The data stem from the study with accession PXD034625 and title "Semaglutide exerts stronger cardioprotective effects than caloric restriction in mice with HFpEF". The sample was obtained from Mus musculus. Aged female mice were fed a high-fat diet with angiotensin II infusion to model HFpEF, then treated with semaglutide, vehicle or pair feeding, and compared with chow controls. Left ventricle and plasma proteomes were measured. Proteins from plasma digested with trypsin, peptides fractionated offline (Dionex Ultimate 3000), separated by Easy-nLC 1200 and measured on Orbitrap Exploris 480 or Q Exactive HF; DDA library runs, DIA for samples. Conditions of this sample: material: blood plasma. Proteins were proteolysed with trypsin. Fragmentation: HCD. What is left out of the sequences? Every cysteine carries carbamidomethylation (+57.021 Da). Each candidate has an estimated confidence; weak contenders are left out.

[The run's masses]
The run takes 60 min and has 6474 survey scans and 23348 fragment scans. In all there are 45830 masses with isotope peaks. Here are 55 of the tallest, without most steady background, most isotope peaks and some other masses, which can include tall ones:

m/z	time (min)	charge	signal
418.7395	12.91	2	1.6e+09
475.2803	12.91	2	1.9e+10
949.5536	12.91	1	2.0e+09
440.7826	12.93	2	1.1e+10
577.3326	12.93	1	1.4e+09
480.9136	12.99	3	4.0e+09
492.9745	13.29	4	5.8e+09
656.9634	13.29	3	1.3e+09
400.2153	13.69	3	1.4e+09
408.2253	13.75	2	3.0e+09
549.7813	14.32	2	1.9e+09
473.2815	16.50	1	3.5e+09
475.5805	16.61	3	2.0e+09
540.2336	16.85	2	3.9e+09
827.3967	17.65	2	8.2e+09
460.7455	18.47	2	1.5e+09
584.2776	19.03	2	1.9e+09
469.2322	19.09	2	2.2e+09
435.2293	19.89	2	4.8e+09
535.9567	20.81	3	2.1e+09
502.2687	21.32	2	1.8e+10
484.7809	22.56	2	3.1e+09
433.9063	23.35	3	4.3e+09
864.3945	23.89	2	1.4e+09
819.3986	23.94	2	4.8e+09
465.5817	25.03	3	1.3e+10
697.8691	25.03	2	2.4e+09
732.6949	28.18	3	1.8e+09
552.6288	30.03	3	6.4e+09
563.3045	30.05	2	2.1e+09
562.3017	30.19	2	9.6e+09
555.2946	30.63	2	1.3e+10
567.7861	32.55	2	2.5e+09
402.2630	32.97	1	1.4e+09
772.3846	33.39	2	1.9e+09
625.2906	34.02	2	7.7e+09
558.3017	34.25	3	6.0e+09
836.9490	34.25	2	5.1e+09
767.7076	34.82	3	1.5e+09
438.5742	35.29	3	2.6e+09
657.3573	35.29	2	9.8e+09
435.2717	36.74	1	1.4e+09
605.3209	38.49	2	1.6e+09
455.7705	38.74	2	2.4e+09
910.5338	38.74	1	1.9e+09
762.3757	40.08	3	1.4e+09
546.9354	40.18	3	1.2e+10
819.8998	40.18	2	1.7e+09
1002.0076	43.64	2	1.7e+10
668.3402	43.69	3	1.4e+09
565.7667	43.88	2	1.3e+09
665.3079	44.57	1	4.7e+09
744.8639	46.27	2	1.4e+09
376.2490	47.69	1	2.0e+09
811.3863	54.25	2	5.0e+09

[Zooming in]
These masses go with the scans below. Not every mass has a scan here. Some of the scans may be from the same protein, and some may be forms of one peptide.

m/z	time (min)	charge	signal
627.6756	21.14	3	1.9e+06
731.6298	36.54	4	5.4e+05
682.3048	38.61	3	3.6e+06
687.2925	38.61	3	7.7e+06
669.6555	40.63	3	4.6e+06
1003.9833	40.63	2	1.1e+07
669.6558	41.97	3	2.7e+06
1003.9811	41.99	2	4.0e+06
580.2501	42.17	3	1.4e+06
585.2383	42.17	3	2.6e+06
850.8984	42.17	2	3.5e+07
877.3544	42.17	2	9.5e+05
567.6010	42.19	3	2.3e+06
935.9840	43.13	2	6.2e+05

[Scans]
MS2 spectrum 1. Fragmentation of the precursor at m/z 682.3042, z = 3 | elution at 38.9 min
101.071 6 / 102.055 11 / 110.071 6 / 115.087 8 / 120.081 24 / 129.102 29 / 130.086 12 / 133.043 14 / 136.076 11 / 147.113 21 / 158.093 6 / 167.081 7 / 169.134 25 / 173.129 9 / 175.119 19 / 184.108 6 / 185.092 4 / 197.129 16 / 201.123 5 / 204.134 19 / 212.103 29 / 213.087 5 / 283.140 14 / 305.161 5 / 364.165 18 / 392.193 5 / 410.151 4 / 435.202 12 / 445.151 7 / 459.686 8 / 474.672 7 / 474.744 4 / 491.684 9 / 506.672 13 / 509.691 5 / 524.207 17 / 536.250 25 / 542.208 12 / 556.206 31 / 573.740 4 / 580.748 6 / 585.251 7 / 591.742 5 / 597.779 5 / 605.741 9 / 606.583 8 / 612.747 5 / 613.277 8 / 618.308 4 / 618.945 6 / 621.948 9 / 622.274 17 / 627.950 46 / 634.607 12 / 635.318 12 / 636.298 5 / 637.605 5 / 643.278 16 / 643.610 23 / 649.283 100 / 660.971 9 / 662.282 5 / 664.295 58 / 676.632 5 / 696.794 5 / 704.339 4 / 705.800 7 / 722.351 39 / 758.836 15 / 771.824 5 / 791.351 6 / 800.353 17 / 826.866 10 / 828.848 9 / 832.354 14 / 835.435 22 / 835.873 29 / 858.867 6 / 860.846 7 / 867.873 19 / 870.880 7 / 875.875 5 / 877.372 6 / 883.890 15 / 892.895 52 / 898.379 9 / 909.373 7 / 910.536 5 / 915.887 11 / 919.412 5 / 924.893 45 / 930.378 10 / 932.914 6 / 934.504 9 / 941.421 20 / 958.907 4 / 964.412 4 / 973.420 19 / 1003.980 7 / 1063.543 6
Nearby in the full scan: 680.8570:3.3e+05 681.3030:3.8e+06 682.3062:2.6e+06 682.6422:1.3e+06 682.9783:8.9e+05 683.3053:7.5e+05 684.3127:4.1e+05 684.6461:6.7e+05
Ranking:
1. VPNAM(ox)SVNDEVLSVTACGK with a calcium ion in place of two protons (+37.947 Da); the site is not settled | 0.90
What each peak is:
imm(E)	102.055
y1-18	129.102
y1-17	130.086
imm(C(cam))	133.043
y1	147.113
a2	169.134
b2	197.129
y2	204.134
int PNA	283.140
y3	364.165
y4	435.202
y5	536.250
y6	635.318
y18(3+)	649.283
prec-64(3+)	660.971
prec-17(3+)	676.632
y7-18	704.339
y7	722.351
y14(2+)	758.836
y15-64(2+)	800.353
y15(2+)	832.354
y8	835.435
y16-64(2+)	835.873
y16-18(2+)	858.867
y16(2+)	867.873
y17-64(2+)	892.895
y17-18(2+)	915.887
y17(2+)	924.893
y9	934.504
y18-64(2+)	941.421
y18-18(2+)	964.412
y18(2+)	973.420
y10	1063.543

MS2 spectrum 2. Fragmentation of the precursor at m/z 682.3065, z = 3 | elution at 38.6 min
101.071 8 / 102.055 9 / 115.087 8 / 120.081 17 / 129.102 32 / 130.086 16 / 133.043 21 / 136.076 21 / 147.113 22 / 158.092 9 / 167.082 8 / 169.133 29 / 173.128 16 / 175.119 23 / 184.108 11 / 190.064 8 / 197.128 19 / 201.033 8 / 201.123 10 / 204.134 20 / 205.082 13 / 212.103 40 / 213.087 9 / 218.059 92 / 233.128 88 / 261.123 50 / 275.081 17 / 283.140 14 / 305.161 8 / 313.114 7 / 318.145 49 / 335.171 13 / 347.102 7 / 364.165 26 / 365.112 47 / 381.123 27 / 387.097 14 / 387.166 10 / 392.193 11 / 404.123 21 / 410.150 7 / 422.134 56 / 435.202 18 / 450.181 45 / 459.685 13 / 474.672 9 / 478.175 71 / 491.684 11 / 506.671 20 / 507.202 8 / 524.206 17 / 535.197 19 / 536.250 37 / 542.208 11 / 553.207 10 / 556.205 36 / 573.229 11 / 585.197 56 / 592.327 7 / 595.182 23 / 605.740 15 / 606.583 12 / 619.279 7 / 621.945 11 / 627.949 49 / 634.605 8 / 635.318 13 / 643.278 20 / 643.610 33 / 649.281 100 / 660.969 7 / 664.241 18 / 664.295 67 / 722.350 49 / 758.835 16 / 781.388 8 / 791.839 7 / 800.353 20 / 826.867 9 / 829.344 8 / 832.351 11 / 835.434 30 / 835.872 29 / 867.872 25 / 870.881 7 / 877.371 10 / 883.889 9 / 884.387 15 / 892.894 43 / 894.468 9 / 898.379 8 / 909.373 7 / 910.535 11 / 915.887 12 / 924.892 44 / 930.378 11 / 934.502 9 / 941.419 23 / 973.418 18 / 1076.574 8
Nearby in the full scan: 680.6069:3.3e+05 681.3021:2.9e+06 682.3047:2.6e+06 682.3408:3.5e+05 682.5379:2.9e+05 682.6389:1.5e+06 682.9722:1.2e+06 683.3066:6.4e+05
The same precursor as scan 1 and at about the same time. A modification may sit on another residue here, which would move the fragments between the two sites. Shared peaks include that scan's y8, y9, y14(2+), y15(2+), y16(2+), y17(2+), y18(2+) and y18(3+).
Ranking:
1. VPNAM(ox)SVNDEVLSVTACGK + a potassium ion in place of a proton (+37.956 Da) (site open) | 0.90
What each peak is:
imm(E)	102.055
y1-18	129.102
y1-17	130.086
imm(C(cam))	133.043
y1	147.113
a2	169.133
b2	197.128
y2	204.134
y3	364.165
y4	435.202
y5	536.250
y6	635.318
y18(3+)	649.281
y7	722.350
y14(2+)	758.835
y15-64(2+)	800.353
y15(2+)	832.351
y8	835.434
y16-64(2+)	835.872
y16(2+)	867.872
y17-64(2+)	892.894
y17-18(2+)	915.887
y17(2+)	924.892
y9	934.502
y18-64(2+)	941.419
y18(2+)	973.418

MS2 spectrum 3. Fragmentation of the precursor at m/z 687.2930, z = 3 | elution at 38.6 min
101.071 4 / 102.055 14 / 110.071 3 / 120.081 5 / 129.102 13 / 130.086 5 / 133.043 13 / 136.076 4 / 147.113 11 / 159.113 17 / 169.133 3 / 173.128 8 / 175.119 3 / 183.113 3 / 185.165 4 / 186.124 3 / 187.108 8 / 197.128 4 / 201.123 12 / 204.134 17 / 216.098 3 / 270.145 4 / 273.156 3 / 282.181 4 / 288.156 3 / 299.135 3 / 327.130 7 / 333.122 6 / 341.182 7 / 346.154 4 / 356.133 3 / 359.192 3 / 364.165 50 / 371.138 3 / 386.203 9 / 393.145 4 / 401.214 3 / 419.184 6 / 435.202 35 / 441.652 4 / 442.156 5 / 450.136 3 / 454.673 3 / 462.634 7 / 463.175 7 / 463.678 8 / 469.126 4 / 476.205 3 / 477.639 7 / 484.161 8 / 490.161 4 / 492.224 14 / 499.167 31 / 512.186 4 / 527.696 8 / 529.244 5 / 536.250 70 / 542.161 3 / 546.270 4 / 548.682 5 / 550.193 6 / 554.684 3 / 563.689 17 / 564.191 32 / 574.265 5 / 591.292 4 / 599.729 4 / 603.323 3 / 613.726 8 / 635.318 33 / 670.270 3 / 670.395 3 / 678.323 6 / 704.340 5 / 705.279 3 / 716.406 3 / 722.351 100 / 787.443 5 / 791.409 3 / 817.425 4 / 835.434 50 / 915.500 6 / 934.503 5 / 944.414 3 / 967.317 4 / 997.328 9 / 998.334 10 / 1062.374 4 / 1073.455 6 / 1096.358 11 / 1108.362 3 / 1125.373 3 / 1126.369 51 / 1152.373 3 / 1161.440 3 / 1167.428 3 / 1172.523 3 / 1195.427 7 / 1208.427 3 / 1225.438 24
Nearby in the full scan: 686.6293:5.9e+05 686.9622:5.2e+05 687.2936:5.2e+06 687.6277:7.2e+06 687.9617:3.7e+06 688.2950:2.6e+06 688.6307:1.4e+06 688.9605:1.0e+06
Against scan 2, this peptide measures about 14.96 Da heavier. The peaks in common include that scan's y2, y3, y4, y5, y6, y7, y8 and y9.
Ranking:
1. VPNAM(ox)SVNDEVLSVTACGK, carrying an iron(III) ion in place of three protons (+52.911 Da) at an undetermined site | 0.90
What each peak is:
imm(E)	102.055
y1-18	129.102
y1-17	130.086
imm(C(cam))	133.043
y1	147.113
a2	169.133
int LS-28	173.128
int LS-18	183.113
y2-18	186.124
y2-17	187.108
b2	197.128
int LS	201.123
y2	204.134
int SVT-18	270.145
int SVT	288.156
int NAM(ox)	333.122
y3-18	346.154
int SVTA	359.192
y3	364.165
y4	435.202
b5	529.244
y5	536.250
y6	635.318
y7-18	704.340
y7	722.351
y8-18	817.425
y8	835.434
y9	934.503
b9	997.328
b9 M+1	998.334
b10-64	1062.374
b10-18	1108.362
b10	1126.369
b11-64	1161.440
b11	1225.438

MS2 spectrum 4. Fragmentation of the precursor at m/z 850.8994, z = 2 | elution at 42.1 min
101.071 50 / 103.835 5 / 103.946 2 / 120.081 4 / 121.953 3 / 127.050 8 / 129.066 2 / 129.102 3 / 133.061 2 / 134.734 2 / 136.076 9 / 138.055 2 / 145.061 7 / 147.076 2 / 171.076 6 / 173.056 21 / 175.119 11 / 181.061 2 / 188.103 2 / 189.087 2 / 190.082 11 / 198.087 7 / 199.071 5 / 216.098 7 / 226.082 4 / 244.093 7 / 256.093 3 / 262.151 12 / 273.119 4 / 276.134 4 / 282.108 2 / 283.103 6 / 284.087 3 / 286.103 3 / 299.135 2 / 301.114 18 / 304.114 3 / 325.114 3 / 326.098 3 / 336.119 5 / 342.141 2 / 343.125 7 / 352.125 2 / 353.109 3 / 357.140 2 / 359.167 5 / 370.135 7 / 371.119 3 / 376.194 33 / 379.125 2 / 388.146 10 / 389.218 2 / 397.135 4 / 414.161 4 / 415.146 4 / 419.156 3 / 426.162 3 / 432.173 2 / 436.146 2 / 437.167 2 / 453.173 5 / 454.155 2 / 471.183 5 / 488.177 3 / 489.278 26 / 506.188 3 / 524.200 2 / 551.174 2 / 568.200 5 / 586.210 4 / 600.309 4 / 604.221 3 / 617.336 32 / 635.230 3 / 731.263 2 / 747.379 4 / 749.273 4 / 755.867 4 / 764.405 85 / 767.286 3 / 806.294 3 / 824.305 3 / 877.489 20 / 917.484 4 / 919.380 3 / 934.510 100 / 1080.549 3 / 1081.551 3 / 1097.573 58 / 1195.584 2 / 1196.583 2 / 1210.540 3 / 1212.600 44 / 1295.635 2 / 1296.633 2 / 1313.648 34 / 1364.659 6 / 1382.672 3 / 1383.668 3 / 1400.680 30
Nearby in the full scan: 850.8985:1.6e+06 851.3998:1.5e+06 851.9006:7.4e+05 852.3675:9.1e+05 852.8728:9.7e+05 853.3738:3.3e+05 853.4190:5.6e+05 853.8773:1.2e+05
Ranking:
1. GDQSTDYGIFQINSR | 0.99
What each peak is:
imm(Q)	101.071
imm(F)	120.081
imm(Y)	136.076
a2	145.061
int ST-18	171.076
b2	173.056
y1	175.119
int QS-28	188.103
int ST	189.087
int QS-18	198.087
int QS	216.098
int DQ	244.093
y2	262.151
a3	273.119
int FQ	276.134
b3-18	283.103
b3-17	284.087
int STD-18	286.103
b3	301.114
int STD	304.114
int DYG	336.119
y3-17	359.167
b4-18	370.135
b4-17	371.119
y3	376.194
b4	388.146
int IFQ	389.218
int DQST	432.173
int TDYG	437.167
b5-18	471.183
y4	489.278
b6-18	586.210
y5-17	600.309
b6	604.221
y5	617.336
y6-17	747.379
b7-18	749.273
y13-18(2+)	755.867
y6	764.405
b7	767.286
b8-18	806.294
b8	824.305
y7	877.489
y8-17	917.484
b9-18	919.380
y8	934.510
y9-17	1080.549
y9-17 M+1	1081.551
y9	1097.573
y10-17	1195.584
y10-17 M+1	1196.583
y10	1212.600
y11-18	1295.635
y11-18 M+1	1296.633
y11	1313.648
y12-18	1382.672
y12-18 M+1	1383.668
y12	1400.680

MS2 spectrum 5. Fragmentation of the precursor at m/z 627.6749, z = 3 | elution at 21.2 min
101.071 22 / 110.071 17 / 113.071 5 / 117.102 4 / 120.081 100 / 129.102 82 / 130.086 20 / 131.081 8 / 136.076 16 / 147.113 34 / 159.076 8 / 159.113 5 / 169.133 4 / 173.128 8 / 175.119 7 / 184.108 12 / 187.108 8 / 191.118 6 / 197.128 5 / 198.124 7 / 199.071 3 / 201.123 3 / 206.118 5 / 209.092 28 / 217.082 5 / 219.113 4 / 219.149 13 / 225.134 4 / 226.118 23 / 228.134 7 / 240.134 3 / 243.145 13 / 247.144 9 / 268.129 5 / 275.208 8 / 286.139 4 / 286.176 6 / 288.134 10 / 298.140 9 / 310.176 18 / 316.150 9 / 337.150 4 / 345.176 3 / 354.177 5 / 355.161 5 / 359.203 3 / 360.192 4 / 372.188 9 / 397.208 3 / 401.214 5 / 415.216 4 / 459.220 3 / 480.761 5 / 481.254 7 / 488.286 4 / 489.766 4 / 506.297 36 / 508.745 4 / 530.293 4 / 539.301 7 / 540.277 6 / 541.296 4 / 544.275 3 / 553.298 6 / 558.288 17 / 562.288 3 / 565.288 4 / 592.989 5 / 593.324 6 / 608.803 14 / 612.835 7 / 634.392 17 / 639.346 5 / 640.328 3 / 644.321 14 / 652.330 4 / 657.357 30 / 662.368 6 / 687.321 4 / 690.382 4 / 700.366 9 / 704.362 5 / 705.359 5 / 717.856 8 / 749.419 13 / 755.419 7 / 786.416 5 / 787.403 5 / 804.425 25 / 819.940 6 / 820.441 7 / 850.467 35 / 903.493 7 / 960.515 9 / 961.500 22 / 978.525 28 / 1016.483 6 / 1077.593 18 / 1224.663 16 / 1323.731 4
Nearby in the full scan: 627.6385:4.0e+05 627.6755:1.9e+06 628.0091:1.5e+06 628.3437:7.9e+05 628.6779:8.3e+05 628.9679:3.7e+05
Ranking:
1. NKESVVFVQTDKPVYK | 0.99
What each peak is:
imm(Q)	101.071
b2-18(2+)	113.071
imm(F)	120.081
y1-18	129.102
y1-17	130.086
imm(Y)	136.076
y1	147.113
int SV-28	159.113
int PV-28	169.133
int SV	187.108
int PV	197.128
int ES-18	199.071
int ES	217.082
int VF-28	219.149
b2-18	225.134
b2-17	226.118
int VQ	228.134
b2	243.145
int VF	247.144
int SVV	286.176
int ESV-18	298.140
y2	310.176
int ESV	316.150
int KES	345.176
b3-18	354.177
b3-17	355.161
int PVY	360.192
b3	372.188
int ESVV	415.216
b4	459.220
y8-18(2+)	480.761
y8-17(2+)	481.254
y4-18	488.286
y8(2+)	489.766
y4	506.297
y9-18(2+)	530.293
y9(2+)	539.301
b5-18	540.277
b5	558.288
y10(2+)	612.835
y5	634.392
b6-18	639.346
b6-17	640.328
b6	657.357
y11(2+)	662.368
y6	749.419
y13(2+)	755.419
b7-17	787.403
b7	804.425
y14(2+)	819.940
y14(2+) M+1	820.441
y7	850.467
b8	903.493
y8-18	960.515
y8-17	961.500
y8	978.525
y9	1077.593
y10	1224.663
y11	1323.731

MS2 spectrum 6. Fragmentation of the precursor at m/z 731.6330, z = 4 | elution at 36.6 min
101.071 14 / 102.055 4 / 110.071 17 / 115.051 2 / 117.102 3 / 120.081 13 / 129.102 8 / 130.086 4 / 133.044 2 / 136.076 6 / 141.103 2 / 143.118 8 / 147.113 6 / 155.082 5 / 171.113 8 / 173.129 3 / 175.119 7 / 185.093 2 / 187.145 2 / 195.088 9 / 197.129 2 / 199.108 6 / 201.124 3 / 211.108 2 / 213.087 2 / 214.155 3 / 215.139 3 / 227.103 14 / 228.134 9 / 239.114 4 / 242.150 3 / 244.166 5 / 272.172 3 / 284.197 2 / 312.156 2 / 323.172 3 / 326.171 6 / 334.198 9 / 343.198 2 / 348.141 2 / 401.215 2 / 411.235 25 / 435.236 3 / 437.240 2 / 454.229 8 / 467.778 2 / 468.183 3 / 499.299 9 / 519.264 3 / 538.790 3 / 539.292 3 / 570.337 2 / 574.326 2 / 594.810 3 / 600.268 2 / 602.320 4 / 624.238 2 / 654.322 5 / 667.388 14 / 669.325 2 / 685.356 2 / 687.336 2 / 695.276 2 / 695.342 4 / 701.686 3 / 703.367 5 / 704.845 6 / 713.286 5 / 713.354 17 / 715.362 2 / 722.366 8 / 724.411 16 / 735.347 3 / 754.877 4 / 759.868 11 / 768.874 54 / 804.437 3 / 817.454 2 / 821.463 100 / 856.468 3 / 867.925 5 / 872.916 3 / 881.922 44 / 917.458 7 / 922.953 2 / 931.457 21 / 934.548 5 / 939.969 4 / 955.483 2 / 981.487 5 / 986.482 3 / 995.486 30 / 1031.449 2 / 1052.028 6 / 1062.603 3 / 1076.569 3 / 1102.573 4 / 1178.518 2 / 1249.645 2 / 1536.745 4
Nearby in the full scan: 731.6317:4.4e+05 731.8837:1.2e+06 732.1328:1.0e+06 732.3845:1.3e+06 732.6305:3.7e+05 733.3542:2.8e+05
Ranking:
1. HGSGESSAPLRVETQPEVQLPGPAPNIR | 0.99
What each peak is:
imm(Q)	101.071
imm(E)	102.055
imm(H)	110.071
int PG	155.082
y1	175.119
b2	195.088
int PE-28	199.108
int QL-28	214.155
int PE	227.103
int VQ	228.134
int QL	242.150
int PGPA	323.172
int PEV	326.171
y6(2+)	334.198
b8-18(2+)	348.141
y8(2+)	411.235
int QPEV	454.229
y9(2+)	467.778
b5	468.183
y4	499.299
y5	570.337
b7-18	624.238
b13(2+)	654.322
y6	667.388
b8-18	695.276
b20(3+)	701.686
b14(2+)	704.845
b8	713.286
y7	724.411
b15-18(2+)	759.868
b15(2+)	768.874
y8-17	804.437
y8	821.463
b17-18(2+)	872.916
b17(2+)	881.922
b18(2+)	931.457
y9	934.548
b19-18(2+)	986.482
b19(2+)	995.486
b20(2+)	1052.028
y10	1062.603
b15	1536.745

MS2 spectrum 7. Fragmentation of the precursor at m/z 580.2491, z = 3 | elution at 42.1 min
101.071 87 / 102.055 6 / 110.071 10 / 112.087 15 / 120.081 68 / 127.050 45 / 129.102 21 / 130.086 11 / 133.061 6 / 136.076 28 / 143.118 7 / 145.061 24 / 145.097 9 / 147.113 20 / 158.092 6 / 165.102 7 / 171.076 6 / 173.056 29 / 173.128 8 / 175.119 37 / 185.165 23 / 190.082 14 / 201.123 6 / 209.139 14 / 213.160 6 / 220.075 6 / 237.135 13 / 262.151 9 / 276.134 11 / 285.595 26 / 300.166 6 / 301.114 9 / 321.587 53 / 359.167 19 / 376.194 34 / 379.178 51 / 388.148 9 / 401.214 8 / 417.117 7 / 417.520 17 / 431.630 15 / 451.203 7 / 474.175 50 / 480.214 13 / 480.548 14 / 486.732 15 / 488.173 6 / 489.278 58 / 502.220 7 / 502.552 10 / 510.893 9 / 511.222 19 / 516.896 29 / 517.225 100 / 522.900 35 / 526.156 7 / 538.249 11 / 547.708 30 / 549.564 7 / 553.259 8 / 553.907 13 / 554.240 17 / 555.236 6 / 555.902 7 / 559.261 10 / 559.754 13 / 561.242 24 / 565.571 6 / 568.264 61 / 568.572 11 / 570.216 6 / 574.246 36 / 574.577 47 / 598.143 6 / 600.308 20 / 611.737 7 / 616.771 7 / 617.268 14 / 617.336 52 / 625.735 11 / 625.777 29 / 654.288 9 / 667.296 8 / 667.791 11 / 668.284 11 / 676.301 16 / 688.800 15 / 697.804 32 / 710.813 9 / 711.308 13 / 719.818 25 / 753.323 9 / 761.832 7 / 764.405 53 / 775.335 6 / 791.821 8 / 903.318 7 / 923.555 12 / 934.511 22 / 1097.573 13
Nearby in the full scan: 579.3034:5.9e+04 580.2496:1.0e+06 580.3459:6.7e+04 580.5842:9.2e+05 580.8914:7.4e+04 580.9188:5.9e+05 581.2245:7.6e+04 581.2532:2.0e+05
Relative to scan 4, this peptide measures about 37.94 Da heavier. Shared peaks include that scan's y1, y2, y3, y4, y5, y6, y8 and y9.
Ranking:
1. GDQSTDYGIFQINSR and a calcium ion in place of two protons (+37.947 Da), position not fixed by the fragments | 0.90
What each peak is:
imm(Q)	101.071
imm(R-17)	112.087
imm(F)	120.081
imm(Y)	136.076
a2	145.061
y1-17	158.092
b2	173.056
y1	175.119
y2	262.151
y5-18(2+)	300.166
b3	301.114
y3-17	359.167
y3	376.194
b4	388.148
y12(3+)	480.214
y12(3+) M+1	480.548
y4	489.278
y13(3+)	522.900
y14(3+)	561.242
prec-18(3+)	574.246
prec-17(3+)	574.577
y5-17	600.308
y10-18(2+)	616.771
y10-17(2+)	617.268
y5	617.336
y10(2+)	625.777
y11-18(2+)	667.296
y11-17(2+)	667.791
y11(2+)	676.301
y12-18(2+)	710.813
y12-17(2+)	711.308
y12(2+)	719.818
y6	764.405
y13-17(2+)	775.335
y8	934.511
y9	1097.573

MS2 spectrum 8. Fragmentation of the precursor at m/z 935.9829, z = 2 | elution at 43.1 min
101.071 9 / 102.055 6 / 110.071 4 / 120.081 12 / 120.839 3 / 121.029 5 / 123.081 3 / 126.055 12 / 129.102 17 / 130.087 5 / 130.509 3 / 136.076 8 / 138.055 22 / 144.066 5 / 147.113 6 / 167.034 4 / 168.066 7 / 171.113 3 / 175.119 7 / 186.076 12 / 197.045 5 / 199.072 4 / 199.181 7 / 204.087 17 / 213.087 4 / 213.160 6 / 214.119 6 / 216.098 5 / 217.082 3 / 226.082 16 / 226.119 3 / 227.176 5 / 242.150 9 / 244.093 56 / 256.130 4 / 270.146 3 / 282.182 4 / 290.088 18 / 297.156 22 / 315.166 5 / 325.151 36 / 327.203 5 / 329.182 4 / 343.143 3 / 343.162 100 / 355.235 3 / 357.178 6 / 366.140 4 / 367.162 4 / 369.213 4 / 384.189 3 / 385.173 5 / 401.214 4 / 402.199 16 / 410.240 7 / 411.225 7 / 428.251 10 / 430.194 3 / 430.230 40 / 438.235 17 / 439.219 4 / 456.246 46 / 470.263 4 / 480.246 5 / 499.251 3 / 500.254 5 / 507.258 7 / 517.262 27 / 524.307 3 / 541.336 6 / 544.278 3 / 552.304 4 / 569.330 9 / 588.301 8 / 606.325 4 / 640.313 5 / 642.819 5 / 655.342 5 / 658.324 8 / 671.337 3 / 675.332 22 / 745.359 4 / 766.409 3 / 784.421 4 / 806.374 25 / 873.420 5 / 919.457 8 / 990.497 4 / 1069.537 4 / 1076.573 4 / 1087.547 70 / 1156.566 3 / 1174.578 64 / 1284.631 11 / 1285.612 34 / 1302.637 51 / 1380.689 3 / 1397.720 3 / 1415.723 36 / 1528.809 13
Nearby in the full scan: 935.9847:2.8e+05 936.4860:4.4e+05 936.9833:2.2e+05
Ranking:
1. ENVLLQSPAIMSASPGEK | 0.75
What each peak is:
imm(Q)	101.071
a1	102.055
y1-18	129.102
y1-17	130.087
y1	147.113
int LL-28	199.181
int VL	213.160
int NV	214.119
a2	216.098
b2-18	226.082
int LL	227.176
int LQ	242.150
b2	244.093
int SPA	256.130
int PAI	282.182
a3	315.166
b3-18	325.151
int NVL	327.203
int LQS	329.182
b3	343.162
int LLQ	355.235
int SPAI	369.213
int QSPA	384.189
a4	428.251
y4	430.230
b4-18	438.235
b4-17	439.219
b4	456.246
y5-18	499.251
int PAIMS	500.254
y5	517.262
a5	541.336
y11(2+)	544.278
b5-17	552.304
b5	569.330
y6	588.301
y13-18(2+)	642.819
y7	675.332
b7-18	766.409
b7	784.421
y8	806.374
y9	919.457
y10	990.497
y11-18	1069.537
y11	1087.547
y12-18	1156.566
y12	1174.578
y13-18	1284.631
y13-17	1285.612
y13	1302.637
y14-18	1397.720
y14	1415.723
y15	1528.809

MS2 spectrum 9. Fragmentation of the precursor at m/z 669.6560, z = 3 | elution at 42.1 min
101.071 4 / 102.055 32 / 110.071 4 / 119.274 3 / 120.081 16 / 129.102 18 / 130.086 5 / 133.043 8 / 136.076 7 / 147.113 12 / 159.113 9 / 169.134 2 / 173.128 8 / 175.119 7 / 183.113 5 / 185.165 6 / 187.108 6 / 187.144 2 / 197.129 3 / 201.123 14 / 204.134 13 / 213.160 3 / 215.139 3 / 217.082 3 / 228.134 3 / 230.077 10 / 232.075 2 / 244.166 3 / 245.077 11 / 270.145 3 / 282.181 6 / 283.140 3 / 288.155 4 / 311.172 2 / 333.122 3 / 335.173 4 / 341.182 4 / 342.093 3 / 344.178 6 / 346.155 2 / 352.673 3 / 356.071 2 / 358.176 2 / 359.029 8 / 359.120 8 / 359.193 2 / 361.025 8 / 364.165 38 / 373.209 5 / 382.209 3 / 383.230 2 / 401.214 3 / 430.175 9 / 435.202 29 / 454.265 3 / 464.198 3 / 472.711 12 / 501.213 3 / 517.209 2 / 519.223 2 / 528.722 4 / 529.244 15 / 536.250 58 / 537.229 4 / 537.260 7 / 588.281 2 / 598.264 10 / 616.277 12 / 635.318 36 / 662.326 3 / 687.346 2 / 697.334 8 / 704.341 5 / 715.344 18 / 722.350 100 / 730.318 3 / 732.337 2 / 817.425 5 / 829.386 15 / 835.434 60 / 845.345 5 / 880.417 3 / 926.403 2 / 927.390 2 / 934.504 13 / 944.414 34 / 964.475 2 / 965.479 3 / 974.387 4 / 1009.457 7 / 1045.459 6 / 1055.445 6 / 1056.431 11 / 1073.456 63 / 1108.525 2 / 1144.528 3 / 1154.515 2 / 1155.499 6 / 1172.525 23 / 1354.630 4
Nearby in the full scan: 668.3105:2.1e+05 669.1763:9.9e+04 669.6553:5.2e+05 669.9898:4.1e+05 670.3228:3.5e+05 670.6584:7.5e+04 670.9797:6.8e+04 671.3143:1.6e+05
Against scan 1, this peptide measures about 37.94 Da lighter. Shared peaks include scan 1's y2, y3, y4, y5, y6, y7, y8 and y9.
Ranking:
1. VPNAM(ox)SVNDEVLSVTACGK | 0.85
2. PVNAM(ox)SVNDEVLSVTACGK | 0.10
What each peak is (top candidate):
imm(E)	102.055
y1-18	129.102
y1-17	130.086
imm(C(cam))	133.043
y1	147.113
a2	169.134
int LS-28	173.128
int LS-18	183.113
int VL-28	185.165
y2-17	187.108
b2	197.129
int LS	201.123
y2	204.134
int VL	213.160
int DE-28	217.082
int ND	230.077
int AC	232.075
int DE	245.077
int SVT-18	270.145
int PNA	283.140
int SVT	288.155
b3	311.172
int NAM(ox)	333.122
y3-18	346.155
y7-18(2+)	352.673
int NDE	359.120
int SVTA	359.193
y3	364.165
b4	382.209
int PNAM(ox)	430.175
y4	435.202
int PNAM(ox)S	517.209
y5-17	519.223
b5	529.244
y5	536.250
a6	588.281
b6-18	598.264
b6	616.277
y6	635.318
y13-18(2+)	687.346
b7-18	697.334
y7-18	704.341
b7	715.344
y7	722.350
y8-18	817.425
b8	829.386
y8	835.434
b9-64	880.417
b9-18	926.403
b9-17	927.390
y9	934.504
b9	944.414
b10-64	1009.457
a10	1045.459
b10-18	1055.445
b10-17	1056.431
b10	1073.456
b11-64	1108.525
a11	1144.528
b11-18	1154.515
b11-17	1155.499
b11	1172.525
b13-18	1354.630

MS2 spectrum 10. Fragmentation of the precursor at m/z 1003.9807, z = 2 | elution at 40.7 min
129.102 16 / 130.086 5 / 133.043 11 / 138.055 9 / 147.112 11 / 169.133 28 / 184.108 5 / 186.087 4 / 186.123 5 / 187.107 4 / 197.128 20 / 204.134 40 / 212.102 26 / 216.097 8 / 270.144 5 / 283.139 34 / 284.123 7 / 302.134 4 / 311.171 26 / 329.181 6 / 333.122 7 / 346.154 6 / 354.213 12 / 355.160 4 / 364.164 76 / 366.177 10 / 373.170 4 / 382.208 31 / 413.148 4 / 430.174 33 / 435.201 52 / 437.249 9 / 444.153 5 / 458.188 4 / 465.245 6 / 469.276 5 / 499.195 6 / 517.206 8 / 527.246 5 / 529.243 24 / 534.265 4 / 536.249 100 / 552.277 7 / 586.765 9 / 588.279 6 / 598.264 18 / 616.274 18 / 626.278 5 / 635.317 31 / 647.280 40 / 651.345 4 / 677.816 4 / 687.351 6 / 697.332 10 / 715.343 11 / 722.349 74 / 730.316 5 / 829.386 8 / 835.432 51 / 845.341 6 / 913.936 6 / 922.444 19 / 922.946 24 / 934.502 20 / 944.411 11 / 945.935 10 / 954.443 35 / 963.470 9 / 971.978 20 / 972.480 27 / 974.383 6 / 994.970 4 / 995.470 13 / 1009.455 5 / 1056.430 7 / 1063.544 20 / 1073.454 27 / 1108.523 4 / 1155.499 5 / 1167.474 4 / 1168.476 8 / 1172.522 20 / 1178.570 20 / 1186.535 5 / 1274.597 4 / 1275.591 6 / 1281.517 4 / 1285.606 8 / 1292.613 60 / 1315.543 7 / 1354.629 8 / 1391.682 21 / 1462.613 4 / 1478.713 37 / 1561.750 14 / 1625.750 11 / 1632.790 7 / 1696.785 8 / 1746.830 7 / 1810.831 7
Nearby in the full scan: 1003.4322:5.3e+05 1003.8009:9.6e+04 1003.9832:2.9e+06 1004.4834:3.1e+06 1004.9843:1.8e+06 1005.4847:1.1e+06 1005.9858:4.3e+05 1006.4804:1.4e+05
The same neutral mass as scan 9, at another charge. Recurring here: that scan's y2, y3, y4, y5, y6, y7, y8 and y9.
Ranking:
1. VPNAM(ox)SVNDEVLSVTACGK | 0.99
What each peak is:
y1-18	129.102
y1-17	130.086
imm(C(cam))	133.043
y1	147.112
a2	169.133
int PN-28	184.108
int NA	186.087
y2-18	186.123
y2-17	187.107
b2	197.128
y2	204.134
int PN	212.102
int PNA	283.139
b3	311.171
int NAM(ox)	333.122
y3-18	346.154
a4	354.213
y3	364.164
b4	382.208
int PNAM(ox)	430.174
y4	435.201
int VNDE	458.188
b5-64	465.245
int PNAM(ox)S	517.206
b5	529.243
y5	536.249
b6-64	552.277
a6	588.279
b6-18	598.264
b6	616.274
y6	635.317
b7-64	651.345
a7	687.351
b7-18	697.332
b7	715.343
y7	722.349
b8	829.386
y8	835.432
y18-64(2+)	922.444
y18-64(2+) M+1	922.946
y9	934.502
b9	944.411
y18-17(2+)	945.935
y18(2+)	954.443
prec-64(2+)	971.978
prec-64(2+) M+1	972.480
prec-18(2+)	994.970
prec-17(2+)	995.470
b10-64	1009.455
b10-17	1056.430
y10	1063.544
b10	1073.454
b11-64	1108.523
b11-17	1155.499
b11	1172.522
y11	1178.570
y12-18	1274.597
y12-17	1275.591
b12	1285.606
y12	1292.613
b13-18	1354.629
y13	1391.682
y14	1478.713
y15-64	1561.750
y15	1625.750
y16-64	1632.790
y16	1696.785
y17-64	1746.830
y17	1810.831
Likely also present: ETAAATFFSSSCVPCADGK (2+, m/z 1003.44): b3 302.134, b4 373.170, y6 647.280, y11 1167.474

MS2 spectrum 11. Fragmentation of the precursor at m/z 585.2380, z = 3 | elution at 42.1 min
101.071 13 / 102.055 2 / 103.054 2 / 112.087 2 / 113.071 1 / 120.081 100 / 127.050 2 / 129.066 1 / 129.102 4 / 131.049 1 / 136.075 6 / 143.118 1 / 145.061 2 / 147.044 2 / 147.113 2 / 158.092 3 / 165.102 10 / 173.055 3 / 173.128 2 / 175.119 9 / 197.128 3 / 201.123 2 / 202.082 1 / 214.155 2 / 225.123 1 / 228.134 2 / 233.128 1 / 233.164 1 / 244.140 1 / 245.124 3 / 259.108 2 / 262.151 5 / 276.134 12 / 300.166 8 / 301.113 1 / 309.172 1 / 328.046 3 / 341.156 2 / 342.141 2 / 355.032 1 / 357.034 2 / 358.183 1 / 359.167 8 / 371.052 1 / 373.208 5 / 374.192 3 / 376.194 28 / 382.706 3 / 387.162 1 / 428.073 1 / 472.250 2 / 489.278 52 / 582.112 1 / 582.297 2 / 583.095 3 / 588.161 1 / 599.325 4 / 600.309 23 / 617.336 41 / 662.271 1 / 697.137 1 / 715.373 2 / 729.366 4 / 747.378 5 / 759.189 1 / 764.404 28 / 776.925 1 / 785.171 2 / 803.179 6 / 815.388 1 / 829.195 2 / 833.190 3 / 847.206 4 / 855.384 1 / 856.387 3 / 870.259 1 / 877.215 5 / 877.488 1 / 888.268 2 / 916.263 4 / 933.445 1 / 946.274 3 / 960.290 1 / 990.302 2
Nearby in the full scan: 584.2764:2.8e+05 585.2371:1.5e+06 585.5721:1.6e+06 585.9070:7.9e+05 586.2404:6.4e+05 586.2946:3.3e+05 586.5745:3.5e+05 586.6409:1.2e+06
Compared with scan 4, the neutral mass is about 52.91 Da heavier. The peaks in common include scan 4's b3, y1, y2, y3, y4, y5, y6 and y7. Shifted by that mass: that scan's b8 to 877.215.
Ranking:
1. GDQSTDYGIFQINSR, carrying an iron(III) ion in place of three protons (+52.911 Da) at an undetermined site | 0.90
What each peak is:
imm(Q)	101.071
imm(R-17)	112.087
imm(F)	120.081
imm(Y)	136.075
a2	145.061
y1-17	158.092
b2	173.055
y1	175.119
int NS	202.082
int IN	228.134
y2-18	244.140
y2-17	245.124
y2	262.151
int FQ	276.134
y5-18(2+)	300.166
b3	301.113
y5(2+)	309.172
y3-18	358.183
y3-17	359.167
y6-17(2+)	374.192
y3	376.194
y6(2+)	382.706
y4-17	472.250
y4	489.278
y5-18	599.325
y5-17	600.309
y5	617.336
y6-17	747.378
y6	764.404
b8	877.215
y7	877.488
b9	990.302

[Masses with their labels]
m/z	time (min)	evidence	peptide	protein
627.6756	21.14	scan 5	NKESVVFVQTDKPVYK	Mug1 (or a close relative)
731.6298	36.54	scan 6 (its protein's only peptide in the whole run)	HGSGESSAPLRVETQPEVQLPGPAPNIR	Neo1 (rests on one peptide)
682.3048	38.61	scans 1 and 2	VPNAM(ox)SVNDEVLSVTACGK with a calcium ion in place of two protons (+37.947 Da); the site is not settled	Mug1
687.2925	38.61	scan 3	VPNAM(ox)SVNDEVLSVTACGK, carrying an iron(III) ion in place of three protons (+52.911 Da) at an undetermined site	Mug1
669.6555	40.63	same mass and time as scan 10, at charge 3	VPNAM(ox)SVNDEVLSVTACGK	Mug1
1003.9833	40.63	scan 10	VPNAM(ox)SVNDEVLSVTACGK	Mug1
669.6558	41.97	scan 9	VPNAM(ox)SVNDEVLSVTACGK	Mug1
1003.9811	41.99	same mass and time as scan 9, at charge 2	VPNAM(ox)SVNDEVLSVTACGK	Mug1
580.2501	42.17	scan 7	GDQSTDYGIFQINSR + a calcium ion in place of two protons (+37.947 Da) (site open)	Lyz2
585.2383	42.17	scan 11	GDQSTDYGIFQINSR with an iron(III) ion in place of three protons (+52.911 Da) (unlocalised)	Lyz2
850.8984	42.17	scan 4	GDQSTDYGIFQINSR	Lyz2
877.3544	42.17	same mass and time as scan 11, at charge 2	GDQSTDYGIFQINSR with an iron(III) ion in place of three protons (+52.911 Da) (unlocalised)	Lyz2
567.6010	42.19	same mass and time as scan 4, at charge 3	GDQSTDYGIFQINSR	Lyz2
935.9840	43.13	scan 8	ENVLLQSPAIMSASPGEK (uncertain)	-

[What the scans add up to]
- Scans 1, 2, 3, 5, 9 and 10: 2 peptides of Murinoglobulin-1 (Mug1, P28665). These scans cover residues 124-139 and 235-253 of its 1476 residues. 1 of the peptides could also come from a close relative.